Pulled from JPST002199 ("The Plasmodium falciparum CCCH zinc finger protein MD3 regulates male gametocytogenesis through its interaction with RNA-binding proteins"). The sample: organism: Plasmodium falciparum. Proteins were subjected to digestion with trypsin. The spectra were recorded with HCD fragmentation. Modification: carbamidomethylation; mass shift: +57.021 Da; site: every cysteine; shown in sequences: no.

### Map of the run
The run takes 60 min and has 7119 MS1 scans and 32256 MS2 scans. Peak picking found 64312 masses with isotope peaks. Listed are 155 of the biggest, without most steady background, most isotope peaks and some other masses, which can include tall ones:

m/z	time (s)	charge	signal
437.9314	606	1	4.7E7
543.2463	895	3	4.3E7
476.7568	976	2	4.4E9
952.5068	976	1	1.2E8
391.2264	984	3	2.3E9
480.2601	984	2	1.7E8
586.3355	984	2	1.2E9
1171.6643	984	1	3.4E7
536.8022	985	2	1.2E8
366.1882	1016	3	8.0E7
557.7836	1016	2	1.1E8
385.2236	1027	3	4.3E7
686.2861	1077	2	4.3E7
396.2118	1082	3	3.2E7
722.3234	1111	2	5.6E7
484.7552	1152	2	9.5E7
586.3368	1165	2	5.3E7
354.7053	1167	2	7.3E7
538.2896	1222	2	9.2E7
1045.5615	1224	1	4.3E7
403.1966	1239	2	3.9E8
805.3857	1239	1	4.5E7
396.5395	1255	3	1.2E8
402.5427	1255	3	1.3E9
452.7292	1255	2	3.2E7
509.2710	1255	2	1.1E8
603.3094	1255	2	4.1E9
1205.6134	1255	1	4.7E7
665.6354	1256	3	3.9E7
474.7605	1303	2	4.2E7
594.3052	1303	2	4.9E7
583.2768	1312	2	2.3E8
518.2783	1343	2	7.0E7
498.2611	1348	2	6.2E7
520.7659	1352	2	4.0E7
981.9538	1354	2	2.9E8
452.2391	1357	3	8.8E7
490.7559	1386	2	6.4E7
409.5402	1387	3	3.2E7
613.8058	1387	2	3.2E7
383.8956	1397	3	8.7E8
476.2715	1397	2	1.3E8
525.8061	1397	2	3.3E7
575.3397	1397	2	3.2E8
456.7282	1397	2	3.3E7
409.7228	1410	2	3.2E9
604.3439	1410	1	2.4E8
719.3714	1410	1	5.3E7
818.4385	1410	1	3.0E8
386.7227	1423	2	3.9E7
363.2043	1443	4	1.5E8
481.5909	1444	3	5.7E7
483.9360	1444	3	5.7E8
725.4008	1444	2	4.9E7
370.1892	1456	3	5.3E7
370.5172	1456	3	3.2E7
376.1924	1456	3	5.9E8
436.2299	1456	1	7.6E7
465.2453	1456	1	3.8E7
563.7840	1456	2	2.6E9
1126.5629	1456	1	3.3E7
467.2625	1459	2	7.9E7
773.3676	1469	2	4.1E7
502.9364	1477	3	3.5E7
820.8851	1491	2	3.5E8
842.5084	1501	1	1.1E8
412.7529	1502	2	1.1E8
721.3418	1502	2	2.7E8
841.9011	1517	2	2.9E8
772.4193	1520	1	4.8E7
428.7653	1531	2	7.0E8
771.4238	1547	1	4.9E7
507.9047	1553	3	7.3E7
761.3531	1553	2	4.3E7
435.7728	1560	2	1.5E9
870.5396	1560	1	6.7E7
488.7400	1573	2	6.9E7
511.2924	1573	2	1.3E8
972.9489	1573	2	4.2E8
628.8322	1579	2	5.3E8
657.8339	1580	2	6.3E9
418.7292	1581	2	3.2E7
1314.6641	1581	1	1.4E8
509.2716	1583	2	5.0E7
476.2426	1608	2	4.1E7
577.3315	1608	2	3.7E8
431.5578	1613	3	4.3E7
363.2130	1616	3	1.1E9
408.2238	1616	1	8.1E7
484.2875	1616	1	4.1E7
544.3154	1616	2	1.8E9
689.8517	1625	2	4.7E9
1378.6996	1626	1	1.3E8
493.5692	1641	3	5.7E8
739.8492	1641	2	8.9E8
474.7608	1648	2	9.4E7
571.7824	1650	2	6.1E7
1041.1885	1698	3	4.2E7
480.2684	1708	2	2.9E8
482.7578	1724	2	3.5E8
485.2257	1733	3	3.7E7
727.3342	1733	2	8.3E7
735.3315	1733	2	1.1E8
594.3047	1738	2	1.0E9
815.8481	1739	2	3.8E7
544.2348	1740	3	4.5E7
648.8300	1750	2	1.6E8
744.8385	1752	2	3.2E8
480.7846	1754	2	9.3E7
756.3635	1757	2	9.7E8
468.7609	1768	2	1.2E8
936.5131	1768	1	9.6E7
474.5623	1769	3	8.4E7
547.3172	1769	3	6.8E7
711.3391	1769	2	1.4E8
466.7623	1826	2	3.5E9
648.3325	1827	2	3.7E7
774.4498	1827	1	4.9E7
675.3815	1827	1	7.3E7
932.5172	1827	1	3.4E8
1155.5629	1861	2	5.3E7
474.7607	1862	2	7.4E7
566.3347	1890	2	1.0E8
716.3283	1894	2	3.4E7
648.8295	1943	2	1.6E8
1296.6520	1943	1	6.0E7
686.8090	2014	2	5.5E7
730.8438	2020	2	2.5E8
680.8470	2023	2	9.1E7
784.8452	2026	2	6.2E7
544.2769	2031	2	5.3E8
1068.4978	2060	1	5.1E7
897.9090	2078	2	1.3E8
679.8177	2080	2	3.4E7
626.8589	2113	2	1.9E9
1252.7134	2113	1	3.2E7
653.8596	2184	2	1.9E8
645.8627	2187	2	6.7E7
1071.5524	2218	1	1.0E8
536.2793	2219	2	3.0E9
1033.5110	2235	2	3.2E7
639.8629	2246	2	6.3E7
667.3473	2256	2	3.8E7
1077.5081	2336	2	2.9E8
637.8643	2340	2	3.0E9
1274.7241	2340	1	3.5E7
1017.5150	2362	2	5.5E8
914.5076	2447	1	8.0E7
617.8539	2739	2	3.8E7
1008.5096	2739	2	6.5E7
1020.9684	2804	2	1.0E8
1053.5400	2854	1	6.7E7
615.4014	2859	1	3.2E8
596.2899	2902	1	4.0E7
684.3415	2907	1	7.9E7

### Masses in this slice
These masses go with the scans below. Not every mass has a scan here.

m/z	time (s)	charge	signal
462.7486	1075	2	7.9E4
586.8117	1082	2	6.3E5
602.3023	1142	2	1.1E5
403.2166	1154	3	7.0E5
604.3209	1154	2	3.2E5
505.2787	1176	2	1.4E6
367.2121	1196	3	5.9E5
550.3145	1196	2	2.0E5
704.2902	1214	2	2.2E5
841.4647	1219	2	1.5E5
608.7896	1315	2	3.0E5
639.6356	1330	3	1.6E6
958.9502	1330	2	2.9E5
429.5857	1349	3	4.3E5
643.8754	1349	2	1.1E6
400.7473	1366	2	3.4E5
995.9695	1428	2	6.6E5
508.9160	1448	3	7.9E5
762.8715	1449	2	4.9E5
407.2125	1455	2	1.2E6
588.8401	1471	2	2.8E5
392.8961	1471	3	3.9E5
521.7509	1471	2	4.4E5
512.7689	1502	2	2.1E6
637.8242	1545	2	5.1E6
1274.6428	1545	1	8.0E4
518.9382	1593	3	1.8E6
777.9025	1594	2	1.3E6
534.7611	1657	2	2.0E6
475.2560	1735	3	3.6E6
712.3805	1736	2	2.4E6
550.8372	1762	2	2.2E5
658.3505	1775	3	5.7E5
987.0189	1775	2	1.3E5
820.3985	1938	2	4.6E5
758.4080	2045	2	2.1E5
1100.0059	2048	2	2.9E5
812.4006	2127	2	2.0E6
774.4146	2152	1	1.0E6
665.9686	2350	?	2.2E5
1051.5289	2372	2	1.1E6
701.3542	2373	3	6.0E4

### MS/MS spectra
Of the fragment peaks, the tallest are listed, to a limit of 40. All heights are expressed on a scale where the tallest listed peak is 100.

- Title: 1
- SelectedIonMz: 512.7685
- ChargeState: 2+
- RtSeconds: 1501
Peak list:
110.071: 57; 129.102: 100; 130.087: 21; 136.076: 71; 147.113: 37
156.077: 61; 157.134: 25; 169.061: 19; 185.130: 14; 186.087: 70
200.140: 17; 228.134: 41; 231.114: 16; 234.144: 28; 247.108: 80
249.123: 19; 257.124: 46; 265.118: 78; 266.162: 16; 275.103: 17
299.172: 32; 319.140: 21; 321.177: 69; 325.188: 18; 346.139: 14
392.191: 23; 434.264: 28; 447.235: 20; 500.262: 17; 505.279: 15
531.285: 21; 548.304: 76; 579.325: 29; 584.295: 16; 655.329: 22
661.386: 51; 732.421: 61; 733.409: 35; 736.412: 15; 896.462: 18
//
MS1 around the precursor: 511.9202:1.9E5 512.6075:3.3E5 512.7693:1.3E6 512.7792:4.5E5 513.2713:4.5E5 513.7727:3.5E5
Annotation: 129.102 y_1-18 | 130.087 y_1-17 | 136.076 imm(Y) | 147.113 y_1 | 234.144 y_2 | 265.118 a_2 | 275.103 b_2-18 | 299.172 int. ALN | 321.177 y_3 | 346.139 b_3-18 | 434.264 y_4 | 531.285 y_5-17 | 548.304 y_5 | 661.386 y_6 | 732.421 y_7
Best candidate: EYALNISSK 99%

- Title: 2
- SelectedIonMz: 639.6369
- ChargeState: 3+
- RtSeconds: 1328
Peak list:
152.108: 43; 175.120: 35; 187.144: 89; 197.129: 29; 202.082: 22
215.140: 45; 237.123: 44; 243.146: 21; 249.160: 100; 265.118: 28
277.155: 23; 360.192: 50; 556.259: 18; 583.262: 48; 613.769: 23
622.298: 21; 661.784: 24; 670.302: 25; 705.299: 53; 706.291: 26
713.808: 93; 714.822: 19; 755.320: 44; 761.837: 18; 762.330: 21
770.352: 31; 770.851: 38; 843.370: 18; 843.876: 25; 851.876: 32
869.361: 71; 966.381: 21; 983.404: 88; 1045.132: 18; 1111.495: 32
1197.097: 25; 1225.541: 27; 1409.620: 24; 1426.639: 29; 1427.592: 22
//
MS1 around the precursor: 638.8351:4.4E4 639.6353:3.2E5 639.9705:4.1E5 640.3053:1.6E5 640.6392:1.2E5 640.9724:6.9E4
Annotation: 175.120 y_1 | 187.144 a_2 | 197.129 b_2-18 | 202.082 int. SN | 215.140 b_2 | 237.123 int. TY-28 | 243.146 int. NK | 249.160 int. YI-28 | 265.118 int. TY | 277.155 int. YI | 360.192 b_3-18 | 556.259 y_9^2 | 583.262 y_4 | 661.784 y_11-17^2 | 670.302 y_11^2 | 705.299 y_12-17^2 | 713.808 y_12^2 | 755.320 y_6 | 761.837 y_13-17^2 | 770.352 y_13^2 | 770.851 y_13^2 M+1 | 843.370 y_14-17^2 | 843.876 y_14-17^2 M+1 | 851.876 y_14^2 | 869.361 y_7 | 966.381 y_8-17 | 983.404 y_8 | 1111.495 y_9 | 1225.541 y_10 | 1426.639 y_12
Best candidate: LTYISNNKNNGDNYMR 99%

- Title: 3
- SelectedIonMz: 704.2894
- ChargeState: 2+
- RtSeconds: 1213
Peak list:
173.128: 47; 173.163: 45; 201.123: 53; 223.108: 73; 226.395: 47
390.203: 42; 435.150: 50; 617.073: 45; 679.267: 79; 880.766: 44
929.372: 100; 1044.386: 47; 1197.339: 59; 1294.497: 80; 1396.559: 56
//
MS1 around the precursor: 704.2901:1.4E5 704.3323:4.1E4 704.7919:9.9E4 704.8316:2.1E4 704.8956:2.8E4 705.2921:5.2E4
Annotation: 173.128 a_2 | 201.123 b_2 | 390.203 y_3 | 679.267 y_5 | 929.372 y_7 | 1044.386 y_8 | 1294.497 y_10
Best candidate: ISYDSYCEQDK 99%

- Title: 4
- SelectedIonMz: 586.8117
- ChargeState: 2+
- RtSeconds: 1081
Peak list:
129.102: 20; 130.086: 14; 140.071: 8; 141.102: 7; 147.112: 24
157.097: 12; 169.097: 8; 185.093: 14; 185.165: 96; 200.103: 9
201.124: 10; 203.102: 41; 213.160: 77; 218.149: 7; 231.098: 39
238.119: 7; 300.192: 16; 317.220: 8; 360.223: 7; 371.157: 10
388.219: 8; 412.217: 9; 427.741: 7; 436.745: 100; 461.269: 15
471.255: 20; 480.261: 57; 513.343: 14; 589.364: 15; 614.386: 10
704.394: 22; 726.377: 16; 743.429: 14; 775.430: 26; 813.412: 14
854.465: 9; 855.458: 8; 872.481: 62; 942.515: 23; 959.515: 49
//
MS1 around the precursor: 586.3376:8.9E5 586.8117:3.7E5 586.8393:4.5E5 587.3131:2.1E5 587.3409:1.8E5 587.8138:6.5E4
Annotation: 129.102 y_1-18 | 130.086 y_1-17 | 147.112 y_1 | 201.124 y_2-17 | 203.102 a_2 | 218.149 y_2 | 231.098 b_2 | 300.192 y_3-17 | 317.220 y_3 | 513.343 y_5 | 614.386 y_6 | 743.429 y_7 | 854.465 y_8-17 | 942.515 y_9
Best candidate: TEAQETPVVAK 99%
Further peaks fit a co-eluting peptide: VLSPADKTNVK/2 at m/z 586.34, with 213.160 b_2 | 360.223 y_3 | 461.269 y_4 | 589.364 y_5 | 704.394 y_6 | 775.430 y_7 | 872.481 y_8 | 959.515 y_9

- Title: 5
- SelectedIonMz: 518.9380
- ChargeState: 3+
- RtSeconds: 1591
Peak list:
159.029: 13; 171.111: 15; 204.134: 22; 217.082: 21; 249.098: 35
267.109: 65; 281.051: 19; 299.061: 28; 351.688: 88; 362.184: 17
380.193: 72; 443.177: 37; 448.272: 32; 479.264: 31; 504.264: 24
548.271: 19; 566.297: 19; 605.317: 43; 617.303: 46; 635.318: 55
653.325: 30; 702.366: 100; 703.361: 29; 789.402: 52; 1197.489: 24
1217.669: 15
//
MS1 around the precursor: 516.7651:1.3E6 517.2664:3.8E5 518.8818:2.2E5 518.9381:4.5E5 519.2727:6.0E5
Annotation: 217.082 int. TD | 249.098 b_2-18 | 267.109 b_2 | 351.688 y_6^2 | 362.184 b_3-18 | 380.193 b_3 | 443.177 int. PTDE | 479.264 b_4 | 504.264 y_4 | 566.297 b_5 | 605.317 y_5 | 635.318 b_6-18 | 653.325 b_6 | 702.366 y_6 | 789.402 y_7
Best candidate: EHIVSSISPTDELK 99%

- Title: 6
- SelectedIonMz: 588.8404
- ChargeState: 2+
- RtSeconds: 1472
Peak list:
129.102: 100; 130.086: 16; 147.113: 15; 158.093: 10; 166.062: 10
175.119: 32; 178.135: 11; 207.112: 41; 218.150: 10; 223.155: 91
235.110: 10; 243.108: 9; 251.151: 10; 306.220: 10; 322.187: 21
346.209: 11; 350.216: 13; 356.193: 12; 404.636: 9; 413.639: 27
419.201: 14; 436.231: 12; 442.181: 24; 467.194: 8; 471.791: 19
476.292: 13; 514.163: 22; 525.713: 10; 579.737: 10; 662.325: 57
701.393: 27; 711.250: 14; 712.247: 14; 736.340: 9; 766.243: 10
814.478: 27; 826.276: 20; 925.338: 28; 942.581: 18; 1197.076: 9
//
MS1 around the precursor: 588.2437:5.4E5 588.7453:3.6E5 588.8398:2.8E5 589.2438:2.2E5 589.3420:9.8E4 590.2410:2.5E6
Annotation: 129.102 y_1-18 | 130.086 y_1-17 | 147.113 y_1 | 207.112 a_2 | 218.150 y_2 | 235.110 b_2 | 346.209 y_3 | 356.193 int. LNQ | 471.791 y_8^2 | 476.292 b_4 | 701.393 y_6 | 814.478 y_7 | 942.581 y_8
Best candidate: SFKLNQLQAK 99%

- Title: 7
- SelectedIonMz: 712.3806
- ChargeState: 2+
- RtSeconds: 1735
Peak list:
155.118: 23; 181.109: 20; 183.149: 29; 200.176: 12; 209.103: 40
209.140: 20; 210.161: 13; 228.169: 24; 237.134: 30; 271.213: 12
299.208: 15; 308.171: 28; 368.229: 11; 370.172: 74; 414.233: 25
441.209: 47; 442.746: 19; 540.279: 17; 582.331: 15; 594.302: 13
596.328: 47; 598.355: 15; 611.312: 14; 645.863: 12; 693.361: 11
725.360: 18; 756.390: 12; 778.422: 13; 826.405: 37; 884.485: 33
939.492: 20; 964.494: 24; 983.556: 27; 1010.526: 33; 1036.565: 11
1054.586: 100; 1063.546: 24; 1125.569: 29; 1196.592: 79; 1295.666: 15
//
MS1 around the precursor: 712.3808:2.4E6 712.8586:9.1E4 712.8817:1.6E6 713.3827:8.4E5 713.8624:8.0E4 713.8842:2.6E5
Annotation: 181.109 int. AH-28 | 200.176 a_2 | 209.103 int. AH | 209.140 int. HV-28 | 210.161 b_2-18 | 228.169 b_2 | 237.134 int. HV | 271.213 a_3 | 299.208 b_3 | 308.171 int. VAH | 370.172 y_3 | 414.233 b_4 | 441.209 y_4 | 442.746 b_9^2 | 540.279 y_5 | 596.328 b_12^2 | 598.355 b_6 | 611.312 y_6 | 645.863 b_13^2 | 725.360 y_7 | 826.405 y_8 | 884.485 b_9 | 939.492 y_9 | 983.556 b_10 | 1010.526 y_10 | 1054.586 b_11 | 1196.592 y_12 | 1295.666 y_13
Best candidate: KVADALTNAVAHVD 99%

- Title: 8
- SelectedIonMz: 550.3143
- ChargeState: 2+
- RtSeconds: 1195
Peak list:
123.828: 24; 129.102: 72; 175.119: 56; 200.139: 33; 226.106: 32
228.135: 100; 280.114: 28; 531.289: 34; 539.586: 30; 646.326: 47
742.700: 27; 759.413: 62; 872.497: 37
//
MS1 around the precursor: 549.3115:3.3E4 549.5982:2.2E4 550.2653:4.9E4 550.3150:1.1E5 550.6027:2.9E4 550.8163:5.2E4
Annotation: 175.119 y_1 | 200.139 a_2 | 228.135 b_2 | 646.326 y_5 | 759.413 y_6 | 872.497 y_7
Best candidate: INIIDNNKR 99%

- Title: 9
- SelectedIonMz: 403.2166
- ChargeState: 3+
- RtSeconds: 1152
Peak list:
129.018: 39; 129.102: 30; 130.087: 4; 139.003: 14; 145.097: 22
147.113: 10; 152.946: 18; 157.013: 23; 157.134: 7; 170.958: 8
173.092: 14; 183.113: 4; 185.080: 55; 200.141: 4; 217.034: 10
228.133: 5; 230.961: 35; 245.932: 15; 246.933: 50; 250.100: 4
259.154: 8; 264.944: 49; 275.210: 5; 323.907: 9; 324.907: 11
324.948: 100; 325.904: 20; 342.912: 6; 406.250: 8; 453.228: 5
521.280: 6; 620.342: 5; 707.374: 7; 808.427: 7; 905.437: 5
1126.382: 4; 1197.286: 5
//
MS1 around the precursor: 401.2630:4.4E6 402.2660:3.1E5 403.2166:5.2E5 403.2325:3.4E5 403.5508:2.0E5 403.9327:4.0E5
Annotation: 129.102 y_1-18 | 130.087 y_1-17 | 145.097 a_2 | 147.113 y_1 | 173.092 b_2 | 275.210 y_2 | 406.250 y_3 | 453.228 y_8-17^2 | 521.280 y_4 | 620.342 y_5 | 707.374 y_6 | 808.427 y_7 | 905.437 y_8-17
Best candidate: TALNTSVDMKK 99%

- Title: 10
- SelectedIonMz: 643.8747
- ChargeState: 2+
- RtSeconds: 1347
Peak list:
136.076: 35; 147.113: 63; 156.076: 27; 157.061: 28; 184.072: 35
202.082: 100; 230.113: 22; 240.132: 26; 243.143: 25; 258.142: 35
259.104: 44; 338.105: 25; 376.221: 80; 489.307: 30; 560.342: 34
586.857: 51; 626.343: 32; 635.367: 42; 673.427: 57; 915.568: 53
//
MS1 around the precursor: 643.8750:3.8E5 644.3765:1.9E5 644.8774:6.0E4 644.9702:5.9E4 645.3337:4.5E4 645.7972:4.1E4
Annotation: 147.113 y_1 | 184.072 b_2-18 | 202.082 b_2 | 230.113 int. TQ | 258.142 y_2-17 | 259.104 b_3 | 376.221 y_3 | 489.307 y_4 | 560.342 y_5 | 586.857 y_11^2 | 635.367 precursor-17^2 | 673.427 y_6 | 915.568 y_8
Best candidate: NSGLNKLAITQK 99%

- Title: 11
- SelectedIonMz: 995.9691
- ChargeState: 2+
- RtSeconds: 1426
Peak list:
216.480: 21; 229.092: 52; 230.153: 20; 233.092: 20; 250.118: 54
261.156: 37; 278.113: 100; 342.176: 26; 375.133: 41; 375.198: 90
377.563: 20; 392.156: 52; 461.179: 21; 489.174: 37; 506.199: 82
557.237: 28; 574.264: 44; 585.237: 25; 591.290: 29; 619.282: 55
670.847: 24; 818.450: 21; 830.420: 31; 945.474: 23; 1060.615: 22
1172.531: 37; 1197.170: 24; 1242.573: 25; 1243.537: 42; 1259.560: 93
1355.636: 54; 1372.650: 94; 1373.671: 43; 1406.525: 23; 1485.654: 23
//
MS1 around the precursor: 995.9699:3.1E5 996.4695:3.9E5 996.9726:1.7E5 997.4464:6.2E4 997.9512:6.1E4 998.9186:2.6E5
Annotation: 229.092 int. NN | 250.118 a_2 | 261.156 y_2 | 278.113 b_2 | 342.176 int. NNI | 375.133 b_3-17 | 375.198 y_3 | 392.156 b_3 | 489.174 b_4-17 | 506.199 b_4 | 591.290 a_5 | 619.282 b_5 | 830.420 y_7 | 1172.531 y_10 | 1259.560 y_11 | 1355.636 y_12-17 | 1372.650 y_12 | 1485.654 b_13-18
Best candidate: NYNNILSNNNNNNINNK 99%

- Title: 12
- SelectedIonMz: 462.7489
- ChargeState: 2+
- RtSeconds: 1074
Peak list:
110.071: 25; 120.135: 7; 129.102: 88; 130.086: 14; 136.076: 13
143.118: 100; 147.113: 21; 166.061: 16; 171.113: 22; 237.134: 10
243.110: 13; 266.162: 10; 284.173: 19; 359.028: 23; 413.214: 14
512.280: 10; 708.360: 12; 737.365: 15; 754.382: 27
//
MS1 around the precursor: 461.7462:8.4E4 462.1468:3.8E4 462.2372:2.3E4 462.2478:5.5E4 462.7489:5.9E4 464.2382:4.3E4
Annotation: 110.071 imm(H) | 129.102 y_1-18 | 130.086 y_1-17 | 143.118 a_2 | 147.113 y_1 | 171.113 b_2 | 243.110 int. NQ | 266.162 y_2-18 | 284.173 y_2 | 413.214 b_4 | 512.280 b_5 | 737.365 y_6-17 | 754.382 y_6
Best candidate: GINQVEHK 99%

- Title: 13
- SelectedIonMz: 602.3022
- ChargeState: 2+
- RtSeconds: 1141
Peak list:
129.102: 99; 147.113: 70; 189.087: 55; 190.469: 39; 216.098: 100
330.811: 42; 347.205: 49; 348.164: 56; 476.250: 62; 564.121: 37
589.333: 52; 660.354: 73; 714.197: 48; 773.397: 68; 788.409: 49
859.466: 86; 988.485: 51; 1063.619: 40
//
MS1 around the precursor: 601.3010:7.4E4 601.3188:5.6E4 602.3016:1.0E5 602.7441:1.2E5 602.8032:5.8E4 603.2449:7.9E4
Annotation: 216.098 b_2 | 347.205 y_3 | 476.250 y_4 | 589.333 y_5 | 859.466 y_8
Best candidate: TNEAQAIETAR 95%

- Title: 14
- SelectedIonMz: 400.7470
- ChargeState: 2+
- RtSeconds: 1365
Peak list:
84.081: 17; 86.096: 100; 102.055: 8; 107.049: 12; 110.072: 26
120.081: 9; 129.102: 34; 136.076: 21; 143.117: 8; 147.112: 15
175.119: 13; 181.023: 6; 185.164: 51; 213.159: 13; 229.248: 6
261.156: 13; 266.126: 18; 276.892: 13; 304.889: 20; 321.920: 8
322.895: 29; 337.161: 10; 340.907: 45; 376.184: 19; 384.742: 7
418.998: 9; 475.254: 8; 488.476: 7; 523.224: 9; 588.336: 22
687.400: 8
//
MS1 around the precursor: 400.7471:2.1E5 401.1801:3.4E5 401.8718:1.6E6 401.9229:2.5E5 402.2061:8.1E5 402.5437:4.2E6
Annotation: 84.081 imm(K-17) | 86.096 imm(L/I) | 129.102 y_1-18 | 147.112 y_1 | 185.164 a_2 | 213.159 b_2 | 261.156 y_2 | 376.184 y_3 | 475.254 y_4 | 588.336 y_5 | 687.400 y_6
Best candidate: IVLVDNK 95%

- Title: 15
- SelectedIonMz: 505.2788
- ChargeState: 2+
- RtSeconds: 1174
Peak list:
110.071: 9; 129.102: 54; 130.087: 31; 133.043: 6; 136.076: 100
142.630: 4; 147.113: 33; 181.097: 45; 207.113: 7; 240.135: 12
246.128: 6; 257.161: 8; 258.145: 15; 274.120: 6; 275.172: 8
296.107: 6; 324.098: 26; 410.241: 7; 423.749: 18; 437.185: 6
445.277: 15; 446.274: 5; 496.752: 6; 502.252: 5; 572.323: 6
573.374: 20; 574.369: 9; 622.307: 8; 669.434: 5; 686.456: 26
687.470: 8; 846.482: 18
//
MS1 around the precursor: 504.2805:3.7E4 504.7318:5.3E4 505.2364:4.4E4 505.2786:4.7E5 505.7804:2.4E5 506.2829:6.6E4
Annotation: 129.102 y_1-18 | 130.087 y_1-17 | 133.043 imm(C(cam)) | 136.076 imm(Y) | 147.113 y_1 | 246.128 int. CL-28 | 257.161 y_2-18 | 258.145 y_2-17 | 274.120 int. CL | 275.172 y_2 | 296.107 a_2 | 324.098 b_2 | 423.749 y_7^2 | 437.185 b_3 | 445.277 y_4 | 573.374 y_5 | 622.307 b_5 | 669.434 y_6-17 | 686.456 y_6 | 846.482 y_7
Best candidate: YCLKGIQK 99%

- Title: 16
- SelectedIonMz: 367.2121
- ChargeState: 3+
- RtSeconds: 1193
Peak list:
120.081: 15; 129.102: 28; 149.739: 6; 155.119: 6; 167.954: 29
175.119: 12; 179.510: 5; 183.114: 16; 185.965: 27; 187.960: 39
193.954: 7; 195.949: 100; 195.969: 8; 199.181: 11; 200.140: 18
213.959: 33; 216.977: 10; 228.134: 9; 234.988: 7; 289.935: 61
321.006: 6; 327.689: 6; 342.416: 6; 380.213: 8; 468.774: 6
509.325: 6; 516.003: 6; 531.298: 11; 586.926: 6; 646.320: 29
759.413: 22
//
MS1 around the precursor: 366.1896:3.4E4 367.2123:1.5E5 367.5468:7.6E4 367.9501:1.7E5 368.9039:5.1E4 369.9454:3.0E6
The same neutral mass as scan 8, at another charge and at about the same time. Recurring here: that scan's b_2, y_1, y_5 and y_6.
Annotation: 175.119 y_1 | 200.140 a_2 | 228.134 b_2 | 380.213 y_6^2 | 531.298 y_4 | 646.320 y_5 | 759.413 y_6
Best candidate: INIIDNNKR 99%

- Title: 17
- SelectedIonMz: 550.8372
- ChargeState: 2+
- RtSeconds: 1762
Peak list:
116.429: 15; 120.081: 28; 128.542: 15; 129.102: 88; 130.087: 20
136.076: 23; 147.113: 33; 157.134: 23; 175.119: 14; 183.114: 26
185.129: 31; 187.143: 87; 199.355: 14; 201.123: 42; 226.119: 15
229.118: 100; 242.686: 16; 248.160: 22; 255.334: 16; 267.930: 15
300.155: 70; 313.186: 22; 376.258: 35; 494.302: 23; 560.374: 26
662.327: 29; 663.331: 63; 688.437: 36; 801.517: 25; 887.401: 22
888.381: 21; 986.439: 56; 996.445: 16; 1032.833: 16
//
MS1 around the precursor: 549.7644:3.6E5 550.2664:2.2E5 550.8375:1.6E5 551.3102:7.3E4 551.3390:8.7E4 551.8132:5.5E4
Annotation: 129.102 y_1-18 | 130.087 y_1-17 | 147.113 y_1 | 201.123 a_2 | 229.118 b_2 | 248.160 y_2 | 300.155 b_3 | 313.186 int. ALQ | 376.258 y_3 | 494.302 y_9^2 | 560.374 y_5 | 688.437 y_6 | 801.517 y_7
Best candidate: LDALQAIKTK 99%

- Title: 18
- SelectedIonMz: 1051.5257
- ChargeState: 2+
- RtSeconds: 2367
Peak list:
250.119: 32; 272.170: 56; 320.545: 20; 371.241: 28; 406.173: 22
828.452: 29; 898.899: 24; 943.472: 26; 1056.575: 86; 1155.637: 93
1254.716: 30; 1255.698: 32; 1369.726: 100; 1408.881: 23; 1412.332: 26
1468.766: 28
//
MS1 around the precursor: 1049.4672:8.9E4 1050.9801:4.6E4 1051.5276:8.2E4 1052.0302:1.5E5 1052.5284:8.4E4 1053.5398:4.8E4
Annotation: 250.119 a_2 | 272.170 y_2 | 371.241 y_3 | 406.173 b_3 | 828.452 y_7 | 943.472 y_8 | 1056.575 y_9 | 1155.637 y_10 | 1254.716 y_11 | 1369.726 y_12
Best candidate: NYQNNVDVVLDNIETVPR 99%

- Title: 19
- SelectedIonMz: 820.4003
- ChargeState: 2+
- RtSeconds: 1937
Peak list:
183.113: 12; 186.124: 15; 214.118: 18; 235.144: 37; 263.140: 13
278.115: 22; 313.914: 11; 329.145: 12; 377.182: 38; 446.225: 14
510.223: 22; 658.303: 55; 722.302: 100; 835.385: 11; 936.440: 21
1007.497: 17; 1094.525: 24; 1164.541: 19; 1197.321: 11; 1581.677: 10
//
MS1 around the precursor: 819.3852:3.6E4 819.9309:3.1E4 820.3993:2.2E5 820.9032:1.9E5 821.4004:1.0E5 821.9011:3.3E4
Annotation: 186.124 int. NV-28 | 214.118 int. NV | 235.144 a_2 | 263.140 b_2 | 278.115 int. YN | 329.145 int. NVD | 377.182 b_3 | 446.225 y_4-64 | 510.223 y_4 | 658.303 y_6-64 | 722.302 y_6 | 835.385 y_7 | 936.440 y_8 | 1164.541 y_10
Best candidate: VYNVDLTIPDSM(+15.99)EK 99%

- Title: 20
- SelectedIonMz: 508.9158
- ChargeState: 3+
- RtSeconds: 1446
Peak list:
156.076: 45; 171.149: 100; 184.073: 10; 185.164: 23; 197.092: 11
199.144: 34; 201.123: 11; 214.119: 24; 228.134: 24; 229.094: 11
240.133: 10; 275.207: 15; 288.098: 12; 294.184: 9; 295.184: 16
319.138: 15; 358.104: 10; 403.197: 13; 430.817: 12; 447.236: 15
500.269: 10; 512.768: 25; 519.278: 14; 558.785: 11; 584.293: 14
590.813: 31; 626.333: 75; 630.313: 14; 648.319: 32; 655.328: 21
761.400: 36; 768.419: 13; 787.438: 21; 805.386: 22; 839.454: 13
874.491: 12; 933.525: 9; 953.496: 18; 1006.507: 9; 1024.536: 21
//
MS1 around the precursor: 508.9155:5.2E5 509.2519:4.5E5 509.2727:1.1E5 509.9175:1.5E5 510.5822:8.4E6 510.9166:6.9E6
Annotation: 229.094 b_2 | 275.207 y_2 | 519.278 y_4 | 558.785 y_9-17^2 | 630.313 y_5-18 | 648.319 y_5 | 761.400 y_6 | 874.491 y_7
Best candidate: NNYQMIIEDEKK 99%

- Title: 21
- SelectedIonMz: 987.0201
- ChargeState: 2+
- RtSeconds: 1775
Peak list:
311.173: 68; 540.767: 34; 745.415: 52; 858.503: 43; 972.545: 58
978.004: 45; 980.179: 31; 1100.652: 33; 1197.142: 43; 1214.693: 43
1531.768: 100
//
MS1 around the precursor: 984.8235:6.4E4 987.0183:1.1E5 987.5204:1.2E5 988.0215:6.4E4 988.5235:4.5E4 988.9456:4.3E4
Annotation: 311.173 b_3-18 | 745.415 y_6 | 858.503 y_7 | 972.545 y_8 | 978.004 precursor-18^2 | 1100.652 y_9 | 1214.693 y_10 | 1531.768 y_13
Best candidate: ISQLDSDNKNLENTLIR 90%

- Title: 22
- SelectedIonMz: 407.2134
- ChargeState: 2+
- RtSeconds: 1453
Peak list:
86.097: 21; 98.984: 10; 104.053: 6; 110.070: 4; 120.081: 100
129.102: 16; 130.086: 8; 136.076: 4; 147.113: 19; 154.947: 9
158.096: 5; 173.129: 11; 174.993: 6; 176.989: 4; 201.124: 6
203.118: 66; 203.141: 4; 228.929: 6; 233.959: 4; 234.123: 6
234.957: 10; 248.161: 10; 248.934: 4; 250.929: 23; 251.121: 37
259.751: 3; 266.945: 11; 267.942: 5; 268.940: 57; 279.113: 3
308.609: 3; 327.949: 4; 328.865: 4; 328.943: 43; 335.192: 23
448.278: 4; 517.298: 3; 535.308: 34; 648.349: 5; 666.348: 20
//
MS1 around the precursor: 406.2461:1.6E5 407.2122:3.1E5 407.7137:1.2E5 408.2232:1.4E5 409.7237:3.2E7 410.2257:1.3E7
Annotation: 86.097 imm(L/I) | 104.053 imm(M) | 120.081 imm(F) | 129.102 y_1-18 | 130.086 y_1-17 | 147.113 y_1 | 173.129 int. SI-28 | 201.124 int. SI | 248.161 y_2 | 251.121 a_2 | 279.113 b_2 | 335.192 y_3 | 448.278 y_4 | 517.298 y_5-18 | 535.308 y_5 | 666.348 y_6
Best candidate: FMSISTK 99%

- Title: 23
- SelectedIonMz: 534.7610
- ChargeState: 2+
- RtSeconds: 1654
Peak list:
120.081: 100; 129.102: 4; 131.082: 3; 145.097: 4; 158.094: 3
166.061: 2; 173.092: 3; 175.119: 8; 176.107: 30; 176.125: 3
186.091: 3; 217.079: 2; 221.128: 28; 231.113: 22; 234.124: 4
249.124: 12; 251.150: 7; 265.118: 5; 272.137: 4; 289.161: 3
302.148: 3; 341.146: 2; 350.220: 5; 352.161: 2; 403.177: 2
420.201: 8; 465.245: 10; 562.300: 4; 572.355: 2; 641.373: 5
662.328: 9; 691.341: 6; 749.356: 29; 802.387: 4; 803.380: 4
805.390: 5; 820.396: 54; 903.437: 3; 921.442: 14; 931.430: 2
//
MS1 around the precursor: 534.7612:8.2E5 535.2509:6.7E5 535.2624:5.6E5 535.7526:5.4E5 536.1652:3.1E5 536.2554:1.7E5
Annotation: 120.081 imm(F) | 145.097 int. TA-28 | 158.094 y_1-17 | 173.092 int. TA | 175.119 y_1 | 217.079 int. SE | 221.128 a_2 | 231.113 b_2-18 | 249.124 b_2 | 272.137 y_2-17 | 289.161 y_2 | 302.148 b_3-18 | 403.177 y_3-17 | 420.201 y_3 | 662.328 y_5 | 749.356 y_6 | 802.387 y_7-18 | 820.396 y_7 | 903.437 y_8-18 | 921.442 y_8
Best candidate: FTASELMNR 99%

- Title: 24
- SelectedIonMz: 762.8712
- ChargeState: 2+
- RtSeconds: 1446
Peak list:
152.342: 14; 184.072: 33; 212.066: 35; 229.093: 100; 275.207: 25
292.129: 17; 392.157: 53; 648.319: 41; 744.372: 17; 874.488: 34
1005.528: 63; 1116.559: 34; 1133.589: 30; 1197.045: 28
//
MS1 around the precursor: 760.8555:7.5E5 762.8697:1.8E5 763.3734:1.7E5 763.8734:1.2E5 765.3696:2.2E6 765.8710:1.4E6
Same neutral mass as scan 20, at another charge and at about the same time. Recurring here: that scan's b_2, y_2, y_5 and y_7.
Annotation: 212.066 b_2-17 | 229.093 b_2 | 275.207 y_2 | 292.129 int. YQ | 392.157 b_3 | 648.319 y_5 | 744.372 y_6-17 | 874.488 y_7 | 1005.528 y_8 | 1116.559 y_9-17 | 1133.589 y_9
Best candidate: NNYQMIIEDEKK 99%

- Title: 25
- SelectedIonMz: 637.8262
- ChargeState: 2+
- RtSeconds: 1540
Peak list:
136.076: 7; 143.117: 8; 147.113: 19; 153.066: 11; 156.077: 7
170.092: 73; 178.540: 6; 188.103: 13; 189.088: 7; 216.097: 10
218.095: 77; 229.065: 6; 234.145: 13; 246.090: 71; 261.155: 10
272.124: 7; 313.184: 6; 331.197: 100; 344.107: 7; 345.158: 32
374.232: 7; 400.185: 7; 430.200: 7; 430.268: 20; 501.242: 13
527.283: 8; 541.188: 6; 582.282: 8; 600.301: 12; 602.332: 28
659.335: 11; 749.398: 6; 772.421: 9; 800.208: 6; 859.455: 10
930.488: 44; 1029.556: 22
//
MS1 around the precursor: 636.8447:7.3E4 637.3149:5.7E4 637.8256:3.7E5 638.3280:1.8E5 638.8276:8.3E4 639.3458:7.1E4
Annotation: 147.113 y_1 | 218.095 a_2 | 229.065 b_2-17 | 234.145 y_2 | 246.090 b_2 | 313.184 y_3-18 | 331.197 y_3 | 345.158 b_3 | 430.268 y_4 | 527.283 y_5-18 | 659.335 y_6 | 772.421 y_7 | 859.455 y_8 | 930.488 y_9 | 1029.556 y_10
Best candidate: NMVASINDVPSK 99%

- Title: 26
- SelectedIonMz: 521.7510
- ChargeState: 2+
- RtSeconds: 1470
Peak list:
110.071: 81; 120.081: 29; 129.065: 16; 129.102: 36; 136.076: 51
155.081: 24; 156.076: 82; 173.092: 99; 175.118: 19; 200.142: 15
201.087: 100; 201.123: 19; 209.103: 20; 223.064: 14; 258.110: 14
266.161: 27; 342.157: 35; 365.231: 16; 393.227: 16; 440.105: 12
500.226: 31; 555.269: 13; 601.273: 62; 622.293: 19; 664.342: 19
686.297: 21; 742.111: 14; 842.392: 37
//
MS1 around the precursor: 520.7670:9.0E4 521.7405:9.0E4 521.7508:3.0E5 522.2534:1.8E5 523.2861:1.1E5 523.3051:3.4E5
Annotation: none
Best candidate: no confident match

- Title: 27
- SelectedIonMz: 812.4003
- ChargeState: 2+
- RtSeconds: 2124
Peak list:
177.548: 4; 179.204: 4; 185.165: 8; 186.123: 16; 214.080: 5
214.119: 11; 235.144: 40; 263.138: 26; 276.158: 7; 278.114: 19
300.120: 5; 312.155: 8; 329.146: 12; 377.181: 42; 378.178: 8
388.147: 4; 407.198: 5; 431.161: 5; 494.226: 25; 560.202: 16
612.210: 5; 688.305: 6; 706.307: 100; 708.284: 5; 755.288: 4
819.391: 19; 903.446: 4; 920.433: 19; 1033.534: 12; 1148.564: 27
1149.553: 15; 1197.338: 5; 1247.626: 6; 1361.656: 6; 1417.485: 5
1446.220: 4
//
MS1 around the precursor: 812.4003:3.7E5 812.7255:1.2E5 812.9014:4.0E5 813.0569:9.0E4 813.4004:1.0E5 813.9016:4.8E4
Relative to scan 19, this peptide measures about 16.00 Da lighter. Shared peaks include that scan's b_2 and b_3. Shifted by that mass: scan 19's y_4 to 494.226, y_6 to 706.307, y_7 to 819.391, y_8 to 920.433, y_10 to 1148.564.
Annotation: 186.123 int. NV-28 | 214.119 int. NV | 235.144 a_2 | 263.138 b_2 | 276.158 y_2 | 278.114 int. YN | 300.120 int. PDS | 329.146 int. NVD | 377.181 b_3 | 407.198 y_3 | 431.161 int. PDSM | 494.226 y_4 | 560.202 int. PDSME | 688.305 y_6-18 | 706.307 y_6 | 819.391 y_7 | 920.433 y_8 | 1033.534 y_9 | 1148.564 y_10 | 1247.626 y_11 | 1361.656 y_12
Best candidate: VYNVDLTIPDSMEK 99%

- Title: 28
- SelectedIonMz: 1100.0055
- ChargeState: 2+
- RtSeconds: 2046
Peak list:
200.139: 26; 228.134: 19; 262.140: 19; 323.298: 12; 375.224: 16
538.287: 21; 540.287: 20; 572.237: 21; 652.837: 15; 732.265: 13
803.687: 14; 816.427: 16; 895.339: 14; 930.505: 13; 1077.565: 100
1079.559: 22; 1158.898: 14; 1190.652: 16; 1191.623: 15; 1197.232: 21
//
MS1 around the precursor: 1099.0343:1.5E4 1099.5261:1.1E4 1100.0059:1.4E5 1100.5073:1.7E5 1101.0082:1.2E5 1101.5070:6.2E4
Annotation: 200.139 a_2 | 228.134 b_2 | 262.140 y_2 | 375.224 y_3 | 538.287 y_4 | 572.237 b_5 | 652.837 y_11^2 | 732.265 b_6 | 895.339 b_7 | 1077.565 y_9 | 1190.652 y_10
Best candidate: NLDDNCYNLPTNNLYIDK 99%

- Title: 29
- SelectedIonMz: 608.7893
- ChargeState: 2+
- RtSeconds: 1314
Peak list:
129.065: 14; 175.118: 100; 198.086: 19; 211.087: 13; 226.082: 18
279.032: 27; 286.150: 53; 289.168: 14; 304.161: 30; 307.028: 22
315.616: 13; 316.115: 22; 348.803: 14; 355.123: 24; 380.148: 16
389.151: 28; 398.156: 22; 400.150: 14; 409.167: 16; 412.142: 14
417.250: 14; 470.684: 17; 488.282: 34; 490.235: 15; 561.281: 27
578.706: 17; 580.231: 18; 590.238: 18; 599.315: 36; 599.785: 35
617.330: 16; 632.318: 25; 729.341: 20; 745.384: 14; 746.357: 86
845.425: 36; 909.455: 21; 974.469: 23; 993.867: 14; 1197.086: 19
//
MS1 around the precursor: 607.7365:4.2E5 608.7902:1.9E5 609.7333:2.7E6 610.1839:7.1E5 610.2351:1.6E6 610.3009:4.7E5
Annotation: 175.118 y_1 | 226.082 b_2-17 | 286.150 y_2-18 | 304.161 y_2 | 355.123 b_3-17 | 490.235 y_3 | 561.281 y_4 | 599.785 precursor-18^2 | 632.318 y_5 | 746.357 y_6 | 845.425 y_7 | 974.469 y_8
Best candidate: QNEVNAAWER 99%

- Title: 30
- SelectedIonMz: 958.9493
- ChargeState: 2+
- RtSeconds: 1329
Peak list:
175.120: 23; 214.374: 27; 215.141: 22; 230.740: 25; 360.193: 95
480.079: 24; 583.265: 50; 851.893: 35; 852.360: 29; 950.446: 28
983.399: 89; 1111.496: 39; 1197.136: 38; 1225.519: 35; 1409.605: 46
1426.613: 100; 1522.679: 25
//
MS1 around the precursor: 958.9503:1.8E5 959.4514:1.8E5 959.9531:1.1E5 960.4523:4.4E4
Same neutral mass as scan 2, in a different charge state and at about the same time. Recurring here: that scan's b_2, y_1, y_4, y_8, y_9, y_10, y_12 and y_14^2.
Annotation: 175.120 y_1 | 215.141 b_2 | 360.193 b_3-18 | 583.265 y_4 | 851.893 y_14^2 | 950.446 precursor-17^2 | 983.399 y_8 | 1111.496 y_9 | 1225.519 y_10 | 1409.605 y_12-17 | 1426.613 y_12 | 1522.679 y_13-17
Best candidate: LTYISNNKNNGDNYMR 90%

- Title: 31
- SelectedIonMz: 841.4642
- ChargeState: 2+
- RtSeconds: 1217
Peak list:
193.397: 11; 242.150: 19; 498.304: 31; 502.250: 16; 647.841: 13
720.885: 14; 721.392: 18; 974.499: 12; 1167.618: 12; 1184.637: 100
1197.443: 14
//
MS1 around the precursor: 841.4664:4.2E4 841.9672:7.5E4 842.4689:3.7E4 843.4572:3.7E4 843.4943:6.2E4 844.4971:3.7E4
Annotation: 242.150 b_2 | 498.304 b_4 | 647.841 y_13-18^2 | 720.885 y_14^2 | 721.392 y_14^2 M+1 | 974.499 y_10 | 1167.618 y_12-17 | 1184.637 y_12
Best candidate: LQKQPLTSPGSVSPSR 60%; else something else 40%

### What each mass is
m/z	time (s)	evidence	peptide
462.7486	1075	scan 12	GINQVEHK
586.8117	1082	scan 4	TEAQETPVVAK
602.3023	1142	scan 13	TNEAQAIETAR
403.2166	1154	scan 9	TALNTSVDMKK
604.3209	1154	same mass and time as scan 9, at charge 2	TALNTSVDMKK
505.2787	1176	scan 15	YCLKGIQK
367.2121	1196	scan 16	INIIDNNKR
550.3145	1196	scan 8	INIIDNNKR
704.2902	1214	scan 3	ISYDSYCEQDK
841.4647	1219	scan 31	LQKQPLTSPGSVSPSR (uncertain)
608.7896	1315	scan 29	QNEVNAAWER
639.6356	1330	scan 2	LTYISNNKNNGDNYMR
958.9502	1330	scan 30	LTYISNNKNNGDNYMR
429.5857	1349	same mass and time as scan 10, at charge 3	NSGLNKLAITQK
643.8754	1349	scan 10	NSGLNKLAITQK
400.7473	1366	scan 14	IVLVDNK
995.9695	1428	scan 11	NYNNILSNNNNNNINNK
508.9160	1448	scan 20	NNYQMIIEDEKK
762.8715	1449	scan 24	NNYQMIIEDEKK
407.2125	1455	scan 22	FMSISTK
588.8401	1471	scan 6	SFKLNQLQAK
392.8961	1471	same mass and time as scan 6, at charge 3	SFKLNQLQAK
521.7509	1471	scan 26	unknown
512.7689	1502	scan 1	EYALNISSK
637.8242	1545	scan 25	NMVASINDVPSK
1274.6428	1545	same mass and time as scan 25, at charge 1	NMVASINDVPSK
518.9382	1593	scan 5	EHIVSSISPTDELK
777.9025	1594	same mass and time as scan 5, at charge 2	EHIVSSISPTDELK
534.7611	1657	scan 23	FTASELMNR
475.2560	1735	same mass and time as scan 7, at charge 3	KVADALTNAVAHVD
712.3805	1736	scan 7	KVADALTNAVAHVD
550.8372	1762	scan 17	LDALQAIKTK
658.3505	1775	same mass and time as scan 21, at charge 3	ISQLDSDNKNLENTLIR
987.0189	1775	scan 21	ISQLDSDNKNLENTLIR
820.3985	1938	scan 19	VYNVDLTIPDSM(+15.99)EK
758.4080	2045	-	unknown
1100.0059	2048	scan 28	NLDDNCYNLPTNNLYIDK
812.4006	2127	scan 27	VYNVDLTIPDSMEK
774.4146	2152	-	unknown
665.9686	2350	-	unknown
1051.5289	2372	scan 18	NYQNNVDVVLDNIETVPR
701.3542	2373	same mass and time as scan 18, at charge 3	NYQNNVDVVLDNIETVPR